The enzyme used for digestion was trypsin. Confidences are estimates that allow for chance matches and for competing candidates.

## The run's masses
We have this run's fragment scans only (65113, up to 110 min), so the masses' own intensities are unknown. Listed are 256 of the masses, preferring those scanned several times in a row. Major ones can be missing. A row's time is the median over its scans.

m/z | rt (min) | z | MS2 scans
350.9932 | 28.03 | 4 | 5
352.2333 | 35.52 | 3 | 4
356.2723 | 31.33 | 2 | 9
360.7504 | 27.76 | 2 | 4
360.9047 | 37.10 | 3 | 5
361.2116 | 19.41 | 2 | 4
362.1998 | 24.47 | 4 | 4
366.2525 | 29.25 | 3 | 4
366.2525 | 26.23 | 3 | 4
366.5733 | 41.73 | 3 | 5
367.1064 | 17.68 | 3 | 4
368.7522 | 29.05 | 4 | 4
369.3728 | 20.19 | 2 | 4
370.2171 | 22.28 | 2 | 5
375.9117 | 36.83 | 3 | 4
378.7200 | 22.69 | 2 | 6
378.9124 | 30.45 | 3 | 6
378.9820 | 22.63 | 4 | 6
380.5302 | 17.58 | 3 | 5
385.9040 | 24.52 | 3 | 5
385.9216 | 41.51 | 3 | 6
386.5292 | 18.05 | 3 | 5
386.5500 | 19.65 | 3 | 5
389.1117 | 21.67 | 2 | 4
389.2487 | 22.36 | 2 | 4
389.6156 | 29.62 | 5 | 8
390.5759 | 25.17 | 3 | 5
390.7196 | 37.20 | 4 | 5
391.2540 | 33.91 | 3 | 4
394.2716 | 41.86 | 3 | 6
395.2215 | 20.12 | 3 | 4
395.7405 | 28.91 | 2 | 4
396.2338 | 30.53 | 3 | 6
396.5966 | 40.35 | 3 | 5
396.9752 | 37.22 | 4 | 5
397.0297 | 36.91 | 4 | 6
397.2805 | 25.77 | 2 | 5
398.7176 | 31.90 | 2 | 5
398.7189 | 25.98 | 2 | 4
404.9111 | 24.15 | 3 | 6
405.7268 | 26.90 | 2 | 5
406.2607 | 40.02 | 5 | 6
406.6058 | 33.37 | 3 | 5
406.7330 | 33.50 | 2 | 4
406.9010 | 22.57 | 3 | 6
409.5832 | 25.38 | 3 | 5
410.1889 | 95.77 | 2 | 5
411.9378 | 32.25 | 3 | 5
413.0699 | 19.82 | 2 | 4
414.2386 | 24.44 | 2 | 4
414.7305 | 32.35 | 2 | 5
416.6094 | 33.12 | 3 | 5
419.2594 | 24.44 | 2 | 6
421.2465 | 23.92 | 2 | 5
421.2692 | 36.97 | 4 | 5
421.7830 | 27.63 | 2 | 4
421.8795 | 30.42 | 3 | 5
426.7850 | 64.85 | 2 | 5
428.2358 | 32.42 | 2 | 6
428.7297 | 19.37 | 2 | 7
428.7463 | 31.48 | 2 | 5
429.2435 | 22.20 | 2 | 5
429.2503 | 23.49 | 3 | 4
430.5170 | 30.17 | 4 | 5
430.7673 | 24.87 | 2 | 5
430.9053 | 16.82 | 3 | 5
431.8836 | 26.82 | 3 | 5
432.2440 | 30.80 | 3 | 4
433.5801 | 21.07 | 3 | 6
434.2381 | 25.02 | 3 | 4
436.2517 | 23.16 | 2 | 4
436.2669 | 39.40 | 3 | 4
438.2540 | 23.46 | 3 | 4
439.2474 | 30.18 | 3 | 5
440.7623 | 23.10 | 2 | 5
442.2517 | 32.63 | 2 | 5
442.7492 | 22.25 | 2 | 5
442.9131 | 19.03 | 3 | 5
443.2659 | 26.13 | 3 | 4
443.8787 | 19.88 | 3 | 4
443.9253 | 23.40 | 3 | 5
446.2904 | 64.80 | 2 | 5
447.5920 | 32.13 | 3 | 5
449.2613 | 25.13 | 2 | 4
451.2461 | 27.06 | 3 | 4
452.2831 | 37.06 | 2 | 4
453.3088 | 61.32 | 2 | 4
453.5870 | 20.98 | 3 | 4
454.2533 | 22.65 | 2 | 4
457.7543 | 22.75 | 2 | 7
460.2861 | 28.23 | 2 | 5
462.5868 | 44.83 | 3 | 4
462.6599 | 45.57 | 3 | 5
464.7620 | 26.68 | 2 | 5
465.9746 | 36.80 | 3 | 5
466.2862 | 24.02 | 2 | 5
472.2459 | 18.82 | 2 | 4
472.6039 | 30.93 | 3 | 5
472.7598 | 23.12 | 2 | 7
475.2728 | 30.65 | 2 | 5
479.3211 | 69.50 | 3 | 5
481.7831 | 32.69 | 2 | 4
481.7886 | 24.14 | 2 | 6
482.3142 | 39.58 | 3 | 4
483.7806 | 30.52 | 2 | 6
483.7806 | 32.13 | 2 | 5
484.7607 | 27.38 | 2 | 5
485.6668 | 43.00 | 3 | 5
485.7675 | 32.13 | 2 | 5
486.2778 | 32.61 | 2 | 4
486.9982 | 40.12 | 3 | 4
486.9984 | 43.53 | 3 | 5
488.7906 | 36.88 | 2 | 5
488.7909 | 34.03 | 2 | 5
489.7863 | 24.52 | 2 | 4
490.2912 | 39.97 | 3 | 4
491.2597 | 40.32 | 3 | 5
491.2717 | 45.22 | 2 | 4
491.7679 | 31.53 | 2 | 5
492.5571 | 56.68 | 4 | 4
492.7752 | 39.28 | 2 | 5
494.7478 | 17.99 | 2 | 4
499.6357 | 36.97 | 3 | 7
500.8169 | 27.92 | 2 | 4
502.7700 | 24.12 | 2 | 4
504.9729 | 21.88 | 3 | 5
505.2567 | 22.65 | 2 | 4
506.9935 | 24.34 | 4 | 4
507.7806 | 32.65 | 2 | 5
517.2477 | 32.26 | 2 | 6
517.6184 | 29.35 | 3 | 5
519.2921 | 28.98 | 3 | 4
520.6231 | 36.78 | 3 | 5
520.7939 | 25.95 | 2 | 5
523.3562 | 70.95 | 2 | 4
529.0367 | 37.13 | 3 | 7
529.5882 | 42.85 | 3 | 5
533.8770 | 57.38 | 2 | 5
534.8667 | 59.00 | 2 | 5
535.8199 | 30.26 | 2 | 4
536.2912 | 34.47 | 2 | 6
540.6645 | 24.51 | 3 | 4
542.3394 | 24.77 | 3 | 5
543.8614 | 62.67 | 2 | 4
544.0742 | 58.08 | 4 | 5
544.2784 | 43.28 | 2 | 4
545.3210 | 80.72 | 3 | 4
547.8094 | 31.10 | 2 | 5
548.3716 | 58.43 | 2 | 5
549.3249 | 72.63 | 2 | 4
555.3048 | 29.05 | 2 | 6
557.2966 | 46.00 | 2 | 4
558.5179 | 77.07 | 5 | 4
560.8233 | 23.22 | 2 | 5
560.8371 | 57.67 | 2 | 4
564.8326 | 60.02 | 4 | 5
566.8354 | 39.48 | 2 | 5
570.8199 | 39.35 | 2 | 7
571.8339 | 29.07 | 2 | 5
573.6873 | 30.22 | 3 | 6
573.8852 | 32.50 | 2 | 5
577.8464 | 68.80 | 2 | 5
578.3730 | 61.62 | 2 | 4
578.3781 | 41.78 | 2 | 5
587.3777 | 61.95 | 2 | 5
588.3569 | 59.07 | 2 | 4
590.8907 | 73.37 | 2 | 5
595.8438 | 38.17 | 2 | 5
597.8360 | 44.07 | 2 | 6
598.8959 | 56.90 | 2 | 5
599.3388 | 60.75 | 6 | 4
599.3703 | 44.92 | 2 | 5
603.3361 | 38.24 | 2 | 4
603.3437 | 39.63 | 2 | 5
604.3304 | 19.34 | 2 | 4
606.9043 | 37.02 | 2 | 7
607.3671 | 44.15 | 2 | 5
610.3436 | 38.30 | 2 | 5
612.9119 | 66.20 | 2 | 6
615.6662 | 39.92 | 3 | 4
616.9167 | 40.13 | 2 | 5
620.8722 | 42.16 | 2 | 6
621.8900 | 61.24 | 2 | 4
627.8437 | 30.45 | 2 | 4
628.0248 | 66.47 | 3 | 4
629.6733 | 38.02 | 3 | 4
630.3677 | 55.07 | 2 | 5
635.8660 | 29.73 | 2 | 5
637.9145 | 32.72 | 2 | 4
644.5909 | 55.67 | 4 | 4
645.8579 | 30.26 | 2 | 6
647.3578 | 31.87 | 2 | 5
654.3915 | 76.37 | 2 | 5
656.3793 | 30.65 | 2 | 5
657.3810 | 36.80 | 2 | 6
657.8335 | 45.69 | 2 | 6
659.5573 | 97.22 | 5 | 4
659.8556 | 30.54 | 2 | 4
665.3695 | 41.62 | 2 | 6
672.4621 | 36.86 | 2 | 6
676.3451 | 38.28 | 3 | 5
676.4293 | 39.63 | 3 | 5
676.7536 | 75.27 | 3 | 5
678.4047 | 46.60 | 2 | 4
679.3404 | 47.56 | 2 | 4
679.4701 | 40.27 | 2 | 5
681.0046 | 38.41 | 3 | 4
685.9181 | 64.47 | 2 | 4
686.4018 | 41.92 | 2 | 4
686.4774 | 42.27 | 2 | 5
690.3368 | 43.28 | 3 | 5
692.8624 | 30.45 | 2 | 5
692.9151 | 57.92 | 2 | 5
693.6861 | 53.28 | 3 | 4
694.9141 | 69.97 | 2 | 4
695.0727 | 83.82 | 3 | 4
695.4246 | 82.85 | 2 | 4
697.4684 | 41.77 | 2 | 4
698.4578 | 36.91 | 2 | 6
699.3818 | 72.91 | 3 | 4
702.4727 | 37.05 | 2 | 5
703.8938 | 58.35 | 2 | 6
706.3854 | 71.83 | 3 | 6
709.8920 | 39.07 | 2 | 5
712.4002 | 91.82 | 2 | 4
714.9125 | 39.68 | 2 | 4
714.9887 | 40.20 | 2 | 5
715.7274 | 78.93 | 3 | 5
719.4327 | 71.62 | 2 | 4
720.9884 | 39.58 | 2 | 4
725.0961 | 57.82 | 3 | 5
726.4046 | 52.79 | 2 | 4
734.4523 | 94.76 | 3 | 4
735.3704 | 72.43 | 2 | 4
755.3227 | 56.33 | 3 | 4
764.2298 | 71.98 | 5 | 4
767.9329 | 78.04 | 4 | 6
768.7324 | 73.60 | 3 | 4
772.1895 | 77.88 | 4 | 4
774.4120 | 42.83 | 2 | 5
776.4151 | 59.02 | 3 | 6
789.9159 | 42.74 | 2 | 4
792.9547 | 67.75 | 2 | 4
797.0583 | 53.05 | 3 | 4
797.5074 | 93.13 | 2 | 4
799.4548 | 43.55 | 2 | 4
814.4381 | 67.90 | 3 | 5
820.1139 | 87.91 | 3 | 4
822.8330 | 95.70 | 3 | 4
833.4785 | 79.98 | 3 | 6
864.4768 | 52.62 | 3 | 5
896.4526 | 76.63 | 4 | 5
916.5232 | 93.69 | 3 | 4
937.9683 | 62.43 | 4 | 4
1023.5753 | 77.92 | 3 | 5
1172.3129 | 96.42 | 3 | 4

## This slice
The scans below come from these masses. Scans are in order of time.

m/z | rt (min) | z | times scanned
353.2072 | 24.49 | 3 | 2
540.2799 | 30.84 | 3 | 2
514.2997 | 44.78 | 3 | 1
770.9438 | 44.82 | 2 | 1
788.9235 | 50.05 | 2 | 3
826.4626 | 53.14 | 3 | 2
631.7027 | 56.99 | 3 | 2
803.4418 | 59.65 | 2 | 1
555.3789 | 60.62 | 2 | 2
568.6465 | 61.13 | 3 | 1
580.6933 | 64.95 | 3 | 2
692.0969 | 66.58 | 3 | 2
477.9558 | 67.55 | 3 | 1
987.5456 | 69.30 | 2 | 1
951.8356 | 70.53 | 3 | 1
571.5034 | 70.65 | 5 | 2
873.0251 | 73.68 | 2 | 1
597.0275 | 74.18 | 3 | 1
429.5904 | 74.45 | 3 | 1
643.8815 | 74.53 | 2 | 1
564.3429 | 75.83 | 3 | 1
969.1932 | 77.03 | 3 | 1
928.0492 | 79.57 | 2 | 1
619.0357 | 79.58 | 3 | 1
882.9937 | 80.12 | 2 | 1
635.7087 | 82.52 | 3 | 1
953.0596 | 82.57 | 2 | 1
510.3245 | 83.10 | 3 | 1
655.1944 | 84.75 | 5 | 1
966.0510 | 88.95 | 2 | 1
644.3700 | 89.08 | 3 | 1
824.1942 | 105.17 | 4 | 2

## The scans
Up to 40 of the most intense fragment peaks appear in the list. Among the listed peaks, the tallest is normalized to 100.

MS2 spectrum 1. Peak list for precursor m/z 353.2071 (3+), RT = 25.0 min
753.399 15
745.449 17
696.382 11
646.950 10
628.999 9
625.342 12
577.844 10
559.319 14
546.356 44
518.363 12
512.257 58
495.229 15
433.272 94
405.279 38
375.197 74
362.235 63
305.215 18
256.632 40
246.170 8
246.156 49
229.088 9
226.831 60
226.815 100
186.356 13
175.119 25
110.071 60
Assignments:
175.119: y(1) +R
246.156: y(2) +A
375.197: y(3) +E
512.257: y(4) +H
256.632: y(4)(2+)
625.342: y(5) +L
696.382: y(6) +A
362.235: b(1) +[TMTpro]-G
433.272: b(2) +A
546.356: b(3) +L
495.229: y(4)-NH3
405.279: a(2)
518.363: a(3)
110.071: imm. H
305.215: intact tag
Putative peptide: [TMTpro]-GALHEAR 0.99

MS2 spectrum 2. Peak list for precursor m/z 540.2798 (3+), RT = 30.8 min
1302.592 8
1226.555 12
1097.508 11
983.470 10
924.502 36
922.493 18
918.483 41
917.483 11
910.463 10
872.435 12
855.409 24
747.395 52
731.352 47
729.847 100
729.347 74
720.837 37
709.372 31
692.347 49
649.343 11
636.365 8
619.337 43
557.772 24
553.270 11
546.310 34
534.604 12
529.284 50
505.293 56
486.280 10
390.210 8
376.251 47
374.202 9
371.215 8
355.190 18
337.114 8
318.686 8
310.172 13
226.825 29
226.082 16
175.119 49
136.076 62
Assignments:
175.119: y(1) +R
546.310: y(5)
709.372: y(6) +Y
355.190: y(6)(2+)
872.435: y(7) +Y
557.772: y(9)(2+) +NQ
376.251: b(1) +[TMTpro]-A
505.293: b(2) +E
619.337: b(3) +N
747.395: b(4) +Q
910.463: b(5) +Y
371.215: y(3)-NH3
529.284: y(5)-NH3
692.347: y(6)-NH3
855.409: y(7)-NH3
983.470: y(8)-NH3
1097.508: y(9)-NH3
1226.555: y(10)-NH3
534.604: p-NH3(3+)
136.076: imm. Y
Putative peptide: [TMTpro]-AENQYYGTGRR 0.99

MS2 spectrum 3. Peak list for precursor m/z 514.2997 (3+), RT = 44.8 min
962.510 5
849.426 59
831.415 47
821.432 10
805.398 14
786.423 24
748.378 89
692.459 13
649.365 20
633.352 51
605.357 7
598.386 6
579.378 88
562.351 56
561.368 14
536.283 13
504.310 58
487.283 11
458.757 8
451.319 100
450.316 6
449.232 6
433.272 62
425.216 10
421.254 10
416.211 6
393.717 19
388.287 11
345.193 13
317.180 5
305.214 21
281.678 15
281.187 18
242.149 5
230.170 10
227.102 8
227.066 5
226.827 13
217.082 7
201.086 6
Assignments:
451.319: y(1) +K[TMTpro]
579.378: y(2) +Q
692.459: y(3) +L
433.272: b(1) +[TMTpro]-Q
504.310: b(2) +A
633.352: b(3) +E
748.378: b(4) +D
849.426: b(5) +T
962.510: b(6) +L
561.368: y(2)-H2O
562.351: y(2)-NH3
281.678: y(2)-NH3(2+)
487.283: b(2)-NH3
831.415: b(5)-H2O
605.357: a(3)
821.432: a(5)
201.086: int AE
217.082: int DT
242.149: int LQ
305.214: intact tag
Putative peptide: [TMTpro]-QAEDTLQK[TMTpro] 0.99

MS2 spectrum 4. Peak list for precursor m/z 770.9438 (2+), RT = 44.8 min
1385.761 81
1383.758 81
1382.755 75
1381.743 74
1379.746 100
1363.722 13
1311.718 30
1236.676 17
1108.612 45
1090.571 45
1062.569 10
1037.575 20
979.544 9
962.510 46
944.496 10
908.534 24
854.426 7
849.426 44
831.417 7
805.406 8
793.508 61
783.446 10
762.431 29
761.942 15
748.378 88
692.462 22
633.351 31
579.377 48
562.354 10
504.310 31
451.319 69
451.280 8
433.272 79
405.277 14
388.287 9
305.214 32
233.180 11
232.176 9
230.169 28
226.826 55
Same neutral mass as scan 3, in a different charge state and at about the same time. The peaks in common include that scan's b(2), b(3), b(4), b(5), b(6), y(1), y(2) and y(3).
Assignments:
451.319: y(1) +K[TMTpro]
579.377: y(2) +Q
692.462: y(3) +L
793.508: y(4) +T
908.534: y(5) +D
1037.575: y(6) +E
1108.612: y(7) +A
433.272: b(1) +[TMTpro]-Q
504.310: b(2) +A
633.351: b(3) +E
748.378: b(4) +D
849.426: b(5) +T
962.510: b(6) +L
1090.571: b(7) +Q
562.354: y(2)-NH3
831.417: b(5)-H2O
944.496: b(6)-H2O
405.277: a(1)
1062.569: a(7)
761.942: p-H2O(2+)
762.431: p-NH3(2+)
305.214: intact tag
Putative peptide: [TMTpro]-QAEDTLQK[TMTpro] 0.99

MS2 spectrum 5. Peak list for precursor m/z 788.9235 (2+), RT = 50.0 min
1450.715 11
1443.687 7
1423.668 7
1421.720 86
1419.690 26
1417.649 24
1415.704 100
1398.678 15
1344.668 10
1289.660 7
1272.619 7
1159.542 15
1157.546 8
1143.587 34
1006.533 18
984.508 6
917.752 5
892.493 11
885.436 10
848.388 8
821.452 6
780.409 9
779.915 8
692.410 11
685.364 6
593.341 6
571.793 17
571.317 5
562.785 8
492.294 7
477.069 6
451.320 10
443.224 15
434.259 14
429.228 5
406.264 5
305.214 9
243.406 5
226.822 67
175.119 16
Assignments:
175.119: y(1) +R
492.294: y(4) +GFI
593.341: y(5) +T
692.410: y(6) +V
821.452: y(7) +E
892.493: y(8) +A
1006.533: y(9) +N
1143.587: y(10) +H
434.259: b(1) +[TMTpro]-E
571.317: b(2) +H
685.364: b(3) +N
885.436: b(5) +AE
443.224: b(5)(2+)
984.508: b(6) +V
571.793: b(8)(2+) +TG
562.785: b(8)-H2O(2+)
1272.619: b(9)-NH3
406.264: a(1)
779.915: p-H2O(2+)
780.409: p-NH3(2+)
305.214: intact tag
Putative peptide: [TMTpro]-EHNAEVTGFIR 0.99

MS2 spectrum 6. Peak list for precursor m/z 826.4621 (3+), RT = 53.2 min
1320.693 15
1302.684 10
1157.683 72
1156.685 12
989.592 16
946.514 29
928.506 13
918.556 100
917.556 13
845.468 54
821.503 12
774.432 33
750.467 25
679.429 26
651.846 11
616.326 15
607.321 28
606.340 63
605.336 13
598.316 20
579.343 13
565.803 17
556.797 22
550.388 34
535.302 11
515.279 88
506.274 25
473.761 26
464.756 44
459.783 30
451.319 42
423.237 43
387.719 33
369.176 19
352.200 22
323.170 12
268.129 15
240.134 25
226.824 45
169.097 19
Assignments:
451.319: y(1) +K[TMTpro]
550.388: y(2) +V
679.429: y(3) +E
750.467: y(4) +A
821.503: y(5) +A
918.556: y(6) +P
459.783: y(6)(2+)
989.592: y(7) +A
1157.683: y(9) +PA
579.343: y(9)(2+)
535.302: b(2) +[TMTpro]-ET
606.340: b(3) +A
774.432: b(5) +PA
845.468: b(6) +A
946.514: b(7) +T
1320.693: b(11)
928.506: b(7)-H2O
1302.684: b(11)-H2O
169.097: int AP
240.134: int APA
369.176: int PAAE
Putative peptide: [TMTpro]-ETAPAATTTTAPAAPAAEVK[TMTpro] 0.99

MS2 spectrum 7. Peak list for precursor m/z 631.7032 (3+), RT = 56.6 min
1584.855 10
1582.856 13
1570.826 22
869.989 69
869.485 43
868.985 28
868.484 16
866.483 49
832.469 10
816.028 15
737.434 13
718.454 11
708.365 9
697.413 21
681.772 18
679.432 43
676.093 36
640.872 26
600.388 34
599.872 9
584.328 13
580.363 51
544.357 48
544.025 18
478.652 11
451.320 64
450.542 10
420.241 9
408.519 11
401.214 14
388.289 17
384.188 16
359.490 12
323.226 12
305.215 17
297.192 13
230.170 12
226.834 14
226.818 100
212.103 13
Assignments:
401.214: y(3) +PER
737.434: y(10)(2+)
420.241: b(1) +[TMTpro]-D
584.328: b(5)(2+)
640.872: b(6)(2+) +L
697.413: b(7)(2+) +L
384.188: y(3)-NH3
305.215: intact tag
Putative peptide: [TMTpro]-DEK[TMTpro]GELLVPER 0.90

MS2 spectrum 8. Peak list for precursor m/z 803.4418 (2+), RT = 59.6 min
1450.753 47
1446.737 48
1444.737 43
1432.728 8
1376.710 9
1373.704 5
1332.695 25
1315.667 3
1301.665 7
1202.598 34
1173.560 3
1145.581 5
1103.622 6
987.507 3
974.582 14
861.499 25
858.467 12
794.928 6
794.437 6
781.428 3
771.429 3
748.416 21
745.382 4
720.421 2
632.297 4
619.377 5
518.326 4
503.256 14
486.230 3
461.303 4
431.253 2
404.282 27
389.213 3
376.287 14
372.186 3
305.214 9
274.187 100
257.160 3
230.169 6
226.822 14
Assignments:
274.187: y(2) +VR
389.213: y(3) +D
503.256: y(4) +N
632.297: y(5) +E
745.382: y(6) +I
858.467: y(7) +L
987.507: y(8) +E
1145.581: y(10) +GT
1202.598: y(11) +G
404.282: b(1) +[TMTpro]-V
461.303: b(2) +G
518.326: b(3) +G
619.377: b(4) +T
748.416: b(5) +E
861.499: b(6) +L
974.582: b(7) +I
1103.622: b(8) +E
1332.695: b(10) +ND
257.160: y(2)-NH3
372.186: y(3)-NH3
486.230: y(4)-NH3
1315.667: b(10)-NH3
376.287: a(1)
720.421: a(5)
794.437: p-H2O(2+)
794.928: p-NH3(2+)
305.214: intact tag
Putative peptide: [TMTpro]-VGGTELIENDVR 0.99

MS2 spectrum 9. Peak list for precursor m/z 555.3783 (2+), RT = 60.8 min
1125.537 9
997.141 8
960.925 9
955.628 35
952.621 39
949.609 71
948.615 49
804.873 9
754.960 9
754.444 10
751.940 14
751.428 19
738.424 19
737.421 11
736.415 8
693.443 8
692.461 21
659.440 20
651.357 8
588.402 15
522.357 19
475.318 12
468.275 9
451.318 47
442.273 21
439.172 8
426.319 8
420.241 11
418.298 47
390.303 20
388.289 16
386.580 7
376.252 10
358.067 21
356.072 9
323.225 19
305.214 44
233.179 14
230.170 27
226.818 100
Assignments: none made
Putative peptide: unknown

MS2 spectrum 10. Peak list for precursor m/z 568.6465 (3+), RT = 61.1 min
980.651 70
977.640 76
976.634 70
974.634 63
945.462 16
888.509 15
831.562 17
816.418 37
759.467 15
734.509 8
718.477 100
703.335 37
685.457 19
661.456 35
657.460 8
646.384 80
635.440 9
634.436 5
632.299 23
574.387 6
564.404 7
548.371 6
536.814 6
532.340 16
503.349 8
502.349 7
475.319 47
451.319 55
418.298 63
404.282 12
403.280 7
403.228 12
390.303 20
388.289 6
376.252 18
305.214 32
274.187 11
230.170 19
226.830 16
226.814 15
Assignments:
274.187: y(2) +VR
403.228: y(3) +E
632.299: y(5) +ND
703.335: y(6) +A
816.418: y(7) +L
945.462: y(8) +E
376.252: b(1) +[TMTpro]-A
475.319: b(2) +V
532.340: b(3) +G
646.384: b(4) +N
759.467: b(5) +L
888.509: b(6) +E
305.214: intact tag
Putative peptide: [TMTpro]-AVGNLELANDEVR 0.99

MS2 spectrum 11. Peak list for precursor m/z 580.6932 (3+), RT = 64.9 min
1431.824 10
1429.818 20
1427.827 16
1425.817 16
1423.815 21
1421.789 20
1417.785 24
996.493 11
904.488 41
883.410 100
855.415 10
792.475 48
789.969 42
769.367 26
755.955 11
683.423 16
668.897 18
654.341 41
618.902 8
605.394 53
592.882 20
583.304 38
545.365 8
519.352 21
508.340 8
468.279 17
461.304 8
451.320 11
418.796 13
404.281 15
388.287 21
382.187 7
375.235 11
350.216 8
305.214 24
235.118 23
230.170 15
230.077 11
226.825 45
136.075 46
Assignments:
375.235: y(3) +LSR
904.488: y(8)
668.897: y(9)(2+) +K[TMTpro]
404.281: b(1) +[TMTpro]-V
418.796: b(2)(2+) +K[TMTpro]
545.365: b(5)(2+) +PGV
618.902: b(6)(2+) +F
683.423: b(7)(2+) +E
305.214: intact tag
Putative peptide: [TMTpro]-VK[TMTpro]PGVFELSR 0.45 or [TMTpro]-VK[TMTpro]PGVFEISR 0.45
Mass alone cannot separate the I and L versions.

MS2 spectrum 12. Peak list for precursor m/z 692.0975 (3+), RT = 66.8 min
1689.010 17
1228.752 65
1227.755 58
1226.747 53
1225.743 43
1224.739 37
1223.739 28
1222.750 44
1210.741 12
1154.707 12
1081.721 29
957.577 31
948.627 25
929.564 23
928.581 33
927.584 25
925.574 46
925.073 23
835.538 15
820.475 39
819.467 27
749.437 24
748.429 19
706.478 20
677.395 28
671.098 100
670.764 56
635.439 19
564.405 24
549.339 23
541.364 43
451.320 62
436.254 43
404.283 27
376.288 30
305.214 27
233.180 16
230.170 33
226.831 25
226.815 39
Assignments:
451.320: y(1) +K[TMTpro]
1081.721: y(4) +PTK[TMTpro]
541.364: y(4)(2+)
404.283: b(1) +[TMTpro]-V
929.564: b(6)-CH4SO
376.288: a(1)
670.764: p-CH4SO(3+)
305.214: intact tag
671.098: p-CH4SO(3+) iso1
Putative peptide: [TMTpro]-VM[Oxidation]SLLEPTK[TMTpro]K[TMTpro] 0.90
Likely co-fragmented peptide: [TMTpro]-MLQAAIK[TMTpro] (2+, m/z 691.94): b(2) 549.339, y(2) 564.405, y(3) 635.439, b(3) 677.395, y(4) 706.478, b(5) 819.467

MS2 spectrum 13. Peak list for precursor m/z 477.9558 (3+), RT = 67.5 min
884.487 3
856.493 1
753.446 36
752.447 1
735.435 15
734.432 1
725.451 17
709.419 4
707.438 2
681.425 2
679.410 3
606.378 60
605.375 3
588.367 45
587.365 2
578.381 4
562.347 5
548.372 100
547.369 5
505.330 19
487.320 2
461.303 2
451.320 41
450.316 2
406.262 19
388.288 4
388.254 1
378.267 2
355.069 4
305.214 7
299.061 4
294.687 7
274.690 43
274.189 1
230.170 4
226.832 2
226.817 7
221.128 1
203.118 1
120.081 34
Assignments:
451.320: y(1) +K[TMTpro]
548.372: y(2) +P
274.690: y(2)(2+)
679.410: y(3) +M
406.262: b(1) +[TMTpro]-T
505.330: b(2) +V
606.378: b(3) +T
753.446: b(4) +F
884.487: b(5) +M
487.320: b(2)-H2O
588.367: b(3)-H2O
735.435: b(4)-H2O
378.267: a(1)
578.381: a(3)
725.451: a(4)
856.493: a(5)
120.081: imm. F
305.214: intact tag
Putative peptide: [TMTpro]-TVTFMPK[TMTpro] 0.99

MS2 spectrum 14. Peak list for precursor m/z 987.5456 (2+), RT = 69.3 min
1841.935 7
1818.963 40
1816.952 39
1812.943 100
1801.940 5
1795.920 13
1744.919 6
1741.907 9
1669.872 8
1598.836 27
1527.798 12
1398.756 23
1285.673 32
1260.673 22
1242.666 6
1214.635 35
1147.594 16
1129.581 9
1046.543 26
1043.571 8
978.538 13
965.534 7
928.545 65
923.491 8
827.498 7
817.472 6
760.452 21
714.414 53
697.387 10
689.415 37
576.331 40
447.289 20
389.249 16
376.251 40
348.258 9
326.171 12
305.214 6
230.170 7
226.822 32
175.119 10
Assignments:
175.119: y(1) +R
389.249: y(3) +IT
714.414: y(6) +PVE
827.498: y(7) +I
928.545: y(8) +T
1043.571: y(9) +D
1214.635: y(11) +GN
1285.673: y(12) +A
1398.756: y(13) +L
1527.798: y(14) +E
1598.836: y(15) +A
376.251: b(1) +[TMTpro]-A
447.289: b(2) +A
576.331: b(3) +E
689.415: b(4) +L
760.452: b(5) +A
817.472: b(6) +G
1046.543: b(8) +ND
1147.594: b(9) +T
1260.673: b(10) +I
697.387: y(6)-NH3
1129.581: b(9)-H2O
1242.666: b(10)-H2O
348.258: a(1)
978.538: p-H2O(2+)
326.171: int PVE
305.214: intact tag
Putative peptide: [TMTpro]-AAELAGNDTIPVEITR 0.99

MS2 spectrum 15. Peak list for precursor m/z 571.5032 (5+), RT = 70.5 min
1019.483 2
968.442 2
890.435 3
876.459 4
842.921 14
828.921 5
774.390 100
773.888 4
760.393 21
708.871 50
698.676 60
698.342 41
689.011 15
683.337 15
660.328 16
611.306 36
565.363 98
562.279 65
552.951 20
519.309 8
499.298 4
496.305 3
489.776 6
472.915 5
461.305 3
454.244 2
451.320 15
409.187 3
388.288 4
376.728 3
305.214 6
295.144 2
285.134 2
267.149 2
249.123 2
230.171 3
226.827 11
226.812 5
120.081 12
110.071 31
Assignments:
451.320: y(1) +K[TMTpro]
565.363: y(2) +N
499.298: b(2) +[TMTpro]-GH
376.728: b(4)(2+) +PR
489.776: b(6)(2+) +PE
708.871: b(10)(2+)
472.915: b(10)(3+)
774.390: b(11)(2+) +M
842.921: b(12)(2+) +H
562.279: b(12)(3+)
611.306: b(13)(3+) +F
660.328: b(14)(3+) +F
698.342: b(15)(3+) +N
267.149: int FF-CO
285.134: int HF
295.144: int FF
409.187: int FFN
110.071: imm. H
120.081: imm. F
305.214: intact tag
698.676: b(15)(3+) iso1
Putative peptide: [TMTpro]-GHPRPEYFAGMHFFNPVNK[TMTpro] 0.90 or [TMTpro]-GHPRPEFFAGM[Oxidation]HFFNPVNK[TMTpro] 0.10
Different peptides fit this precursor.

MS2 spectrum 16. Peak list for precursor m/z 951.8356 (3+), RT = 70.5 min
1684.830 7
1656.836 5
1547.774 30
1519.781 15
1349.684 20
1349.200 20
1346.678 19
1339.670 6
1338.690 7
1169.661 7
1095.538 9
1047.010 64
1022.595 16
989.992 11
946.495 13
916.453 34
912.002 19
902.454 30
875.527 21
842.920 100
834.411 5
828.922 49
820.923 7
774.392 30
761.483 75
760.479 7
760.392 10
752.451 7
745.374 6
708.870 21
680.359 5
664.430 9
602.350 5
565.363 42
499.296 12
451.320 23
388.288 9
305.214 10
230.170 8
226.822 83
The same neutral mass as scan 15, in a different charge state and at about the same time. Recurring here: that scan's b(2), b(10)(2+), b(11)(2+), b(12)(2+), y(1) and y(2).
Assignments:
451.320: y(1) +K[TMTpro]
565.363: y(2) +N
664.430: y(3) +V
761.483: y(4) +P
875.527: y(5) +N
1022.595: y(6) +F
1169.661: y(7) +F
499.296: b(2) +[TMTpro]-GH
752.451: b(4) +PR
680.359: b(9)(2+)
708.870: b(10)(2+) +G
1547.774: b(11) +M
774.392: b(11)(2+)
1684.830: b(12) +H
842.920: b(12)(2+)
916.453: b(13)(2+) +F
989.992: b(14)(2+) +F
1047.010: b(15)(2+) +N
1095.538: b(16)(2+) +P
834.411: b(12)-NH3(2+)
1519.781: a(11)
1656.836: a(12)
305.214: intact tag
Putative peptide: [TMTpro]-GHPRPEYFAGMHFFNPVNK[TMTpro] 0.99

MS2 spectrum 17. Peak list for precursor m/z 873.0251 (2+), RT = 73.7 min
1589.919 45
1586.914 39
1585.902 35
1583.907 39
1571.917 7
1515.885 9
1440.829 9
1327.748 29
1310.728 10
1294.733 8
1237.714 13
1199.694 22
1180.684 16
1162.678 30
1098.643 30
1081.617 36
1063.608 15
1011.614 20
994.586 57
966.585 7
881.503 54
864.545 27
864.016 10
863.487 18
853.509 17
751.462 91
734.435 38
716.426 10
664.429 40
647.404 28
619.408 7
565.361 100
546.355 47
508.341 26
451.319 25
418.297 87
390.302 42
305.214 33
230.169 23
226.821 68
Assignments:
451.319: y(1) +K[TMTpro]
508.341: y(2) +G
565.361: y(3) +G
664.429: y(4) +V
751.462: y(5) +S
864.545: y(6) +I
1011.614: y(7) +F
1098.643: y(8) +S
1199.694: y(9) +T
1327.748: y(10) +Q
418.297: b(1) +[TMTpro]-I
546.355: b(2) +Q
647.404: b(3) +T
734.435: b(4) +S
881.503: b(5) +F
994.586: b(6) +I
1081.617: b(7) +S
1180.684: b(8) +V
1237.714: b(9) +G
1294.733: b(10) +G
1310.728: y(10)-NH3
716.426: b(4)-H2O
863.487: b(5)-H2O
1063.608: b(7)-H2O
1162.678: b(8)-H2O
390.302: a(1)
619.408: a(3)
853.509: a(5)
966.585: a(6)
864.016: p-H2O(2+)
305.214: intact tag
Putative peptide: [TMTpro]-IQTSFISVGGK[TMTpro] 0.99

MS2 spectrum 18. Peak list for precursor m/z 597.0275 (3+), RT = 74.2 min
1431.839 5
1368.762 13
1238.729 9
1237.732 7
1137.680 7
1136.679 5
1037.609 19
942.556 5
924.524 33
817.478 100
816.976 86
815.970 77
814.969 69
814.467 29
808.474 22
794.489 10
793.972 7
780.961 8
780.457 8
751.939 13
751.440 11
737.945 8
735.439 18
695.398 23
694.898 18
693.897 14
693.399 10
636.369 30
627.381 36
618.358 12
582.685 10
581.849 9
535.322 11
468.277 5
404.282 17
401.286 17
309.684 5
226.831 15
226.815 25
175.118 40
Assignments:
175.118: y(1) +R
401.286: y(3) +II
627.381: y(5) +PE
693.399: y(12)(2+)
404.282: b(1) +[TMTpro]-V
535.322: b(2) +M
636.369: b(3) +T
735.439: b(4) +V
581.849: b(8)(2+)
694.898: b(10)(2+) +PE
751.440: b(11)(2+) +I
924.524: y(8)-NH3
1037.609: y(9)-NH3
1136.679: y(10)-NH3
1237.732: y(11)-NH3
1368.762: y(12)-NH3
618.358: b(3)-H2O
693.897: y(12)(2+) iso1
695.398: b(10)(2+) iso1
751.939: b(11)(2+) iso1
1137.680: y(10)-NH3 iso1
1238.729: y(11)-NH3 iso1
Putative peptide: [TMTpro]-VMTVLGTRPEIIR 0.99

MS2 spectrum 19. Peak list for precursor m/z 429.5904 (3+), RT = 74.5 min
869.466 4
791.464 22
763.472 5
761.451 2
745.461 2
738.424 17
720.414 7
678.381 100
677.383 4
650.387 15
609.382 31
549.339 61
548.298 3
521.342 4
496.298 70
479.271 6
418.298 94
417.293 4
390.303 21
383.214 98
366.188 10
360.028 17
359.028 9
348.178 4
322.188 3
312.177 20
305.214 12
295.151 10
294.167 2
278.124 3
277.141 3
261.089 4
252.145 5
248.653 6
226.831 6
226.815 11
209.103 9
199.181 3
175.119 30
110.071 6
Assignments:
175.119: y(1) +R
312.177: y(2) +H
383.214: y(3) +A
496.298: y(4) +I
248.653: y(4)(2+)
609.382: y(5) +L
738.424: y(6) +E
869.466: y(7) +M
418.298: b(1) +[TMTpro]-I
549.339: b(2) +M
678.381: b(3) +E
791.464: b(4) +L
294.167: y(2)-H2O
295.151: y(2)-NH3
366.188: y(3)-NH3
479.271: y(4)-NH3
720.414: y(6)-H2O
390.303: a(1)
521.342: a(2)
650.387: a(3)
763.472: a(4)
209.103: int AH
261.089: int ME
322.188: int IAH
110.071: imm. H
305.214: intact tag
Putative peptide: [TMTpro]-IMELIAHR 0.99

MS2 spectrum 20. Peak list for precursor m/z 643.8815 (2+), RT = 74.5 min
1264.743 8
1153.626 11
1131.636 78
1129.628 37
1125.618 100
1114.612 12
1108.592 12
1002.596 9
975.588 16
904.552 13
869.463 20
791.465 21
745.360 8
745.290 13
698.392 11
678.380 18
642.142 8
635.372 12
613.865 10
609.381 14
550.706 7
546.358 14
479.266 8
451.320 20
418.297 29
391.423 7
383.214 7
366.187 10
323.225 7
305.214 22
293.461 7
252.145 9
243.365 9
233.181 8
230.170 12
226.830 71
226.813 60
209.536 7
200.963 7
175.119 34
The same neutral mass as scan 19, at another charge and at about the same time. Shared peaks include that scan's b(1), b(3), b(4), y(1), y(3), y(5) and y(7).
Assignments:
175.119: y(1) +R
383.214: y(3) +AH
609.381: y(5) +LI
869.463: y(7) +ME
418.297: b(1) +[TMTpro]-I
678.380: b(3) +ME
791.465: b(4) +L
904.552: b(5) +I
975.588: b(6) +A
366.187: y(3)-NH3
479.266: y(4)-NH3
635.372: p-NH3(2+)
305.214: intact tag
Putative peptide: [TMTpro]-IMELIAHR 0.99

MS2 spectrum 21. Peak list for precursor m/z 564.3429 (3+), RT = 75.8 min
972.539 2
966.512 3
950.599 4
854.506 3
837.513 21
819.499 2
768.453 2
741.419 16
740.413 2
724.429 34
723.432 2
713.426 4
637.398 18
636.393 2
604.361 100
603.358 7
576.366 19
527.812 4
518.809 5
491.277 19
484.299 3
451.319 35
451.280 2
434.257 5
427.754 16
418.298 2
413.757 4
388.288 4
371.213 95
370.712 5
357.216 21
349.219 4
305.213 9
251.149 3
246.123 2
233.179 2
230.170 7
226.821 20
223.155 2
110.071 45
Assignments:
451.319: y(1) +K[TMTpro]
637.398: y(2) +W
724.429: y(3) +S
837.513: y(4) +L
950.599: y(5) +L
434.257: b(1) +[TMTpro]-E
491.277: b(2) +G
604.361: b(3) +I
741.419: b(4) +H
371.213: b(4)(2+)
854.506: b(5) +L
427.754: b(5)(2+)
484.299: b(6)(2+) +L
527.812: b(7)(2+) +S
819.499: y(4)-H2O
518.809: b(7)-H2O(2+)
576.366: a(3)
713.426: a(4)
223.155: int IH-CO
251.149: int IH
110.071: imm. H
305.213: intact tag
Putative peptide: [TMTpro]-EGIHLLSWK[TMTpro] 0.99

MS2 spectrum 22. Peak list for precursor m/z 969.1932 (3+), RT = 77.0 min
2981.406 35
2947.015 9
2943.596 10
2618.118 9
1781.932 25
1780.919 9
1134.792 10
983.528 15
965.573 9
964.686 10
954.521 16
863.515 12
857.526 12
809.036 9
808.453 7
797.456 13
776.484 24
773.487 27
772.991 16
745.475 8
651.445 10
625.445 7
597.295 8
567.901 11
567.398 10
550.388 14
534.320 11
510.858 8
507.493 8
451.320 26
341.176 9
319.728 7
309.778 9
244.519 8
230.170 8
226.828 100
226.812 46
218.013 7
Assignments: none made
Putative peptide: no confident match

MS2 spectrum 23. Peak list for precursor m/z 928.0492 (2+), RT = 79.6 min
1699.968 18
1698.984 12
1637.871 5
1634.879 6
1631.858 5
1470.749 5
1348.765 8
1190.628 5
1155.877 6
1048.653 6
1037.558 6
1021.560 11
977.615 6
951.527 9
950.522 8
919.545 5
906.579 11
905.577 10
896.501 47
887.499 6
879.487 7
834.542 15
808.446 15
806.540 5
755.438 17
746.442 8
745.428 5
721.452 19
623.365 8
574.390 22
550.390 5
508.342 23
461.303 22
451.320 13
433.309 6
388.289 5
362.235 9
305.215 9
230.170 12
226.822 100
Assignments:
451.320: y(1) +K[TMTpro]
508.342: y(2) +G
623.365: y(3) +D
808.446: y(5) +AN
879.487: y(6) +A
950.522: y(7) +A
1021.560: y(8) +A
362.235: b(1) +[TMTpro]-G
461.303: b(2) +V
574.390: b(3) +I
721.452: b(4) +F
834.542: b(5) +I
905.577: b(6) +A
433.309: a(2)
806.540: a(5)
305.215: intact tag
906.579: b(6) iso1
951.527: y(7) iso1
Putative peptide: [TMTpro]-GVIFIAAAANDGK[TMTpro] 0.99

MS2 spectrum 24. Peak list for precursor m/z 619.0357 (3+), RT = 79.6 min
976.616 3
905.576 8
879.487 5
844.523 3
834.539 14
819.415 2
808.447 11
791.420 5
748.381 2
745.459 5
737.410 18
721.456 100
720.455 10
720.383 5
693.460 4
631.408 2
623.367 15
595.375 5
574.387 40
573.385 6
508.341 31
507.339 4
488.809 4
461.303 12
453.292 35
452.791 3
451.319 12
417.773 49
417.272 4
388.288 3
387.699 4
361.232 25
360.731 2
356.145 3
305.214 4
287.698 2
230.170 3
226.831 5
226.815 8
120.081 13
Same neutral mass as scan 23, in a different charge state and at about the same time. Shared peaks include that scan's b(4), b(5), b(6), y(1), y(2), y(3), y(5) and y(6).
Assignments:
451.319: y(1) +K[TMTpro]
508.341: y(2) +G
623.367: y(3) +D
737.410: y(4) +N
808.447: y(5) +A
879.487: y(6) +A
461.303: b(2) +[TMTpro]-GV
574.387: b(3) +I
721.456: b(4) +F
834.539: b(5) +I
905.576: b(6) +A
976.616: b(7) +A
720.383: y(4)-NH3
791.420: y(5)-NH3
693.460: a(4)
120.081: imm. F
305.214: intact tag
Putative peptide: [TMTpro]-GVIFIAAAANDGK[TMTpro] 0.99

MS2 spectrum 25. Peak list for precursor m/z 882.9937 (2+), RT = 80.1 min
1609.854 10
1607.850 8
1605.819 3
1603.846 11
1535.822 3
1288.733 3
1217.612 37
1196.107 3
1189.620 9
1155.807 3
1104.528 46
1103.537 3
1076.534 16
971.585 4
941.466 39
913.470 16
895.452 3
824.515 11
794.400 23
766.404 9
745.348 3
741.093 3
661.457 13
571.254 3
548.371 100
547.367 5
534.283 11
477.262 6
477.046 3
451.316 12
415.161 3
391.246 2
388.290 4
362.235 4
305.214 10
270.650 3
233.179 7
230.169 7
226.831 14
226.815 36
Assignments:
451.316: y(1) +K[TMTpro]
548.371: y(2) +P
661.457: y(3) +L
824.515: y(4) +Y
971.585: y(5) +F
1288.733: y(8) +GPY
362.235: b(1) +[TMTpro]-G
477.262: b(2) +S[Formyl]
534.283: b(3) +G
794.400: b(5) +PY
941.466: b(6) +F
1104.528: b(7) +Y
1217.612: b(8) +L
766.404: a(5)
913.470: a(6)
1076.534: a(7)
1189.620: a(8)
571.254: int PYFY
305.214: intact tag
Putative peptide: [TMTpro]-GS[Formyl]GPYFYLPK[TMTpro] 0.90

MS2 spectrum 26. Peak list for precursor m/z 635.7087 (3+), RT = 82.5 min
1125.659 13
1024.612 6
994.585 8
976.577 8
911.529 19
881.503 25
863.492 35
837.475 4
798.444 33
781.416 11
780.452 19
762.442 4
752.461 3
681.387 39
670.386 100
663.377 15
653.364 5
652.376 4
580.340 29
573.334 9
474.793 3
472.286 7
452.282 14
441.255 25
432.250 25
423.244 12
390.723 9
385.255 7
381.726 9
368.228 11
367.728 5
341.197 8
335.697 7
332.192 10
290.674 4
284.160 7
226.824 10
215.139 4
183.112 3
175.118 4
Assignments:
175.118: y(1) +R
385.255: y(3) +PL
472.286: y(4) +S
573.334: y(5) +T
670.386: y(6) +P
335.697: y(6)(2+)
798.444: y(7) +Q
911.529: y(8) +L
1024.612: y(9) +L
1125.659: y(10) +T
452.282: b(1) +[TMTpro]-F
580.340: b(2) +Q
681.387: b(3) +T
780.452: b(4) +V
881.503: b(5) +T
994.585: b(6) +L
368.228: y(3)-NH3
652.376: y(6)-H2O
653.364: y(6)-NH3
781.416: y(7)-NH3
390.723: y(7)-H2O(2+)
663.377: b(3)-H2O
762.442: b(4)-H2O
863.492: b(5)-H2O
976.577: b(6)-H2O
752.461: a(4)
215.139: int TL
Putative peptide: [TMTpro]-FQTVTLLQPTSPLR 0.99

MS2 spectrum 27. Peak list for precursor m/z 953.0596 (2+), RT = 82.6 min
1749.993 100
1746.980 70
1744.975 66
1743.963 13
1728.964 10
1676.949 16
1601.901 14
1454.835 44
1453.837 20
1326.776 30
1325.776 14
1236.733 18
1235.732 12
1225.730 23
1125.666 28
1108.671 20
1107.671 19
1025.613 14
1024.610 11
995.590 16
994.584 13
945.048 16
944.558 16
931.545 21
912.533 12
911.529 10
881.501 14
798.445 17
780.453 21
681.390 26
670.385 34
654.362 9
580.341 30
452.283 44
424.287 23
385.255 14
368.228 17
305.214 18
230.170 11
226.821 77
Same neutral mass as scan 26, in a different charge state and at about the same time. The peaks in common include that scan's b(5), b(6), y(3), y(6), y(7), y(8), y(9) and y(10).
Assignments:
385.255: y(3) +PLR
670.385: y(6) +PTS
798.445: y(7) +Q
911.529: y(8) +L
1024.610: y(9) +L
1125.666: y(10) +T
1325.776: y(12) +TV
1453.837: y(13) +Q
452.283: b(1) +[TMTpro]-F
580.341: b(2) +Q
681.390: b(3) +T
780.453: b(4) +V
881.501: b(5) +T
994.584: b(6) +L
1107.671: b(7) +L
1235.732: b(8) +Q
368.228: y(3)-NH3
424.287: a(1)
305.214: intact tag
995.590: b(6) iso1
1025.613: y(9) iso1
1108.671: b(7) iso1
Putative peptide: [TMTpro]-FQTVTLLQPTSPLR 0.99

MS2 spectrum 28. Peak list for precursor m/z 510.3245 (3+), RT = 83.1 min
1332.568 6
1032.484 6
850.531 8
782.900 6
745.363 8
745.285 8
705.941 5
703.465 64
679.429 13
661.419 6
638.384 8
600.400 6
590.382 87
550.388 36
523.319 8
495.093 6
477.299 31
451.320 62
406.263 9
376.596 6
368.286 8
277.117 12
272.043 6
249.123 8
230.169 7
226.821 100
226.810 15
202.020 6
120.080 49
Assignments:
451.320: y(1) +K[TMTpro]
550.388: y(2) +V
679.429: y(3) +E
406.263: b(1) +[TMTpro]-T
477.299: b(2) +A
590.382: b(3) +L
703.465: b(4) +L
850.531: b(5) +F
661.419: y(3)-H2O
249.123: int FE-CO
277.117: int FE
120.080: imm. F
Putative peptide: [TMTpro]-TALLFEVK[TMTpro] 0.99

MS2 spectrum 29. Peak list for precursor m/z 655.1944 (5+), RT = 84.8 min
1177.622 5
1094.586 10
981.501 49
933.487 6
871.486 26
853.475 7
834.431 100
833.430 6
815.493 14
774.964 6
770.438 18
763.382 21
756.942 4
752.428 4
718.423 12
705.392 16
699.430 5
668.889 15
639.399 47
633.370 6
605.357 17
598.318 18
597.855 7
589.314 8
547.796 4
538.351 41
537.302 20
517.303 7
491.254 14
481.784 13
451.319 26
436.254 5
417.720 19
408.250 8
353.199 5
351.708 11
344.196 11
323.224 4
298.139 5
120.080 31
Assignments: none made
Putative peptide: unidentified
A peptide near this m/z would explain some peaks: [TMTpro]-MTPAEFITMTSK[TMTpro] (3+, m/z 655.69): y(1) 451.319, b(2) 537.302, y(2) 538.351, y(3) 639.399, b(4) 705.392, y(4) 770.438, b(5) 834.431, y(5) 871.486, b(6) 981.501, b(7) 1094.586

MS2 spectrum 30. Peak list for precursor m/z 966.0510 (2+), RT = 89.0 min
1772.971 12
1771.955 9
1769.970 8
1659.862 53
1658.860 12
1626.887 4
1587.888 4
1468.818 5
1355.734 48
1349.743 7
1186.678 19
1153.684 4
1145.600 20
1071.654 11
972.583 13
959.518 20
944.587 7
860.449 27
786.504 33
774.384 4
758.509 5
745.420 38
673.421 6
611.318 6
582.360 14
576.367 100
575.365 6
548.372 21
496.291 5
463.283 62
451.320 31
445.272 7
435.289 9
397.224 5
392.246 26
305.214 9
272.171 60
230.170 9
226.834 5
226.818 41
Assignments:
451.320: y(1) +K[TMTpro]
582.360: y(2) +M
745.420: y(3) +Y
860.449: y(4) +D
959.518: y(5) +V
1145.600: y(6) +W
1355.734: y(8) +PI
1468.818: y(9) +L
392.246: b(1) +[TMTpro]-S
463.283: b(2) +A
576.367: b(3) +L
673.421: b(4) +P
786.504: b(5) +I
972.583: b(6) +W
1071.654: b(7) +V
1186.678: b(8) +D
1349.743: b(9) +Y
445.272: b(2)-H2O
435.289: a(2)
548.372: a(3)
758.509: a(5)
944.587: a(6)
397.224: int PIW
496.291: int PIWV
611.318: int PIWVD
774.384: int PIWVDY
305.214: intact tag
Putative peptide: [TMTpro]-SALPIWVDYMK[TMTpro] 0.99

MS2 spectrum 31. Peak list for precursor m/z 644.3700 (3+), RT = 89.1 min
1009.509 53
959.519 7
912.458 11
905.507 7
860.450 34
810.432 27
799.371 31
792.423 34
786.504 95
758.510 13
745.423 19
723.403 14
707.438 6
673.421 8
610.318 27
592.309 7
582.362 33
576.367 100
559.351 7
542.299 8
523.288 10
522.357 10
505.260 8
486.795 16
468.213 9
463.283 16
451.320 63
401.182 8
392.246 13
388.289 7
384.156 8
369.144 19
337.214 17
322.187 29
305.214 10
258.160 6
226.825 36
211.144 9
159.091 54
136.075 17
Same neutral mass as scan 30, at another charge and at about the same time. Shared peaks include scan 30's b(3), b(4), b(5), y(1), y(2), y(3), y(4) and y(5).
Assignments:
451.320: y(1) +K[TMTpro]
582.362: y(2) +M
745.423: y(3) +Y
860.450: y(4) +D
959.519: y(5) +V
392.246: b(1) +[TMTpro]-S
463.283: b(2) +A
576.367: b(3) +L
673.421: b(4) +P
786.504: b(5) +I
758.510: a(5)
211.144: int LP
401.182: int WVD
136.075: imm. Y
159.091: imm. W
305.214: intact tag
Putative peptide: [TMTpro]-SALPIWVDYMK[TMTpro] 0.99

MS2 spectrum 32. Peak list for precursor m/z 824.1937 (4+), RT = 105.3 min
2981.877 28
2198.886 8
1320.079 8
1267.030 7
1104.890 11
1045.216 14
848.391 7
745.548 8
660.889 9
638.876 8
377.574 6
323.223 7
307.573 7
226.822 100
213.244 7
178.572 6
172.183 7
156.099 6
Assignments: none made
Putative peptide: unknown

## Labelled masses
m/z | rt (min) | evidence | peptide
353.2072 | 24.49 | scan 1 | [TMTpro]-GALHEAR
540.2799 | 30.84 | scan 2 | [TMTpro]-AENQYYGTGRR
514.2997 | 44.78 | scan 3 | [TMTpro]-QAEDTLQK[TMTpro]
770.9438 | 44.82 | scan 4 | [TMTpro]-QAEDTLQK[TMTpro]
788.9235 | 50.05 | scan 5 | [TMTpro]-EHNAEVTGFIR
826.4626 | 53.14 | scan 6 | [TMTpro]-ETAPAATTTTAPAAPAAEVK[TMTpro]
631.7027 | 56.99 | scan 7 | [TMTpro]-DEK[TMTpro]GELLVPER
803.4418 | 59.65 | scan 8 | [TMTpro]-VGGTELIENDVR
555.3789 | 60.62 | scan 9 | unassigned
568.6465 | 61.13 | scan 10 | [TMTpro]-AVGNLELANDEVR
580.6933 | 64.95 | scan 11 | [TMTpro]-VK[TMTpro]PGVFELSR (I or L uncertain)
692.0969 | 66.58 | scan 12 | [TMTpro]-VM[Oxidation]SLLEPTK[TMTpro]K[TMTpro]
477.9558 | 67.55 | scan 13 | [TMTpro]-TVTFMPK[TMTpro]
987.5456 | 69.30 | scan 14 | [TMTpro]-AAELAGNDTIPVEITR
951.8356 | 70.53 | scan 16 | [TMTpro]-GHPRPEYFAGMHFFNPVNK[TMTpro]
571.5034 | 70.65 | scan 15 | [TMTpro]-GHPRPEYFAGMHFFNPVNK[TMTpro]
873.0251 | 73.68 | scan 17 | [TMTpro]-IQTSFISVGGK[TMTpro]
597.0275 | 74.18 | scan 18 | [TMTpro]-VMTVLGTRPEIIR
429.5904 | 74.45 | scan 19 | [TMTpro]-IMELIAHR
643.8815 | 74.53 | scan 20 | [TMTpro]-IMELIAHR
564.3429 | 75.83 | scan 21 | [TMTpro]-EGIHLLSWK[TMTpro]
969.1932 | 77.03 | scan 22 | unassigned
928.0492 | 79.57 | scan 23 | [TMTpro]-GVIFIAAAANDGK[TMTpro]
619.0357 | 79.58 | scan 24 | [TMTpro]-GVIFIAAAANDGK[TMTpro]
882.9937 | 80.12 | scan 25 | [TMTpro]-GS[Formyl]GPYFYLPK[TMTpro]
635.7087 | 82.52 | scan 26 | [TMTpro]-FQTVTLLQPTSPLR
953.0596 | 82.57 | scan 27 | [TMTpro]-FQTVTLLQPTSPLR
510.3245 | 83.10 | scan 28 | [TMTpro]-TALLFEVK[TMTpro]
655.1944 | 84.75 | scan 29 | unassigned
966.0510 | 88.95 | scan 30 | [TMTpro]-SALPIWVDYMK[TMTpro]
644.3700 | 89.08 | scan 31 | [TMTpro]-SALPIWVDYMK[TMTpro]
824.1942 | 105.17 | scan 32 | unassigned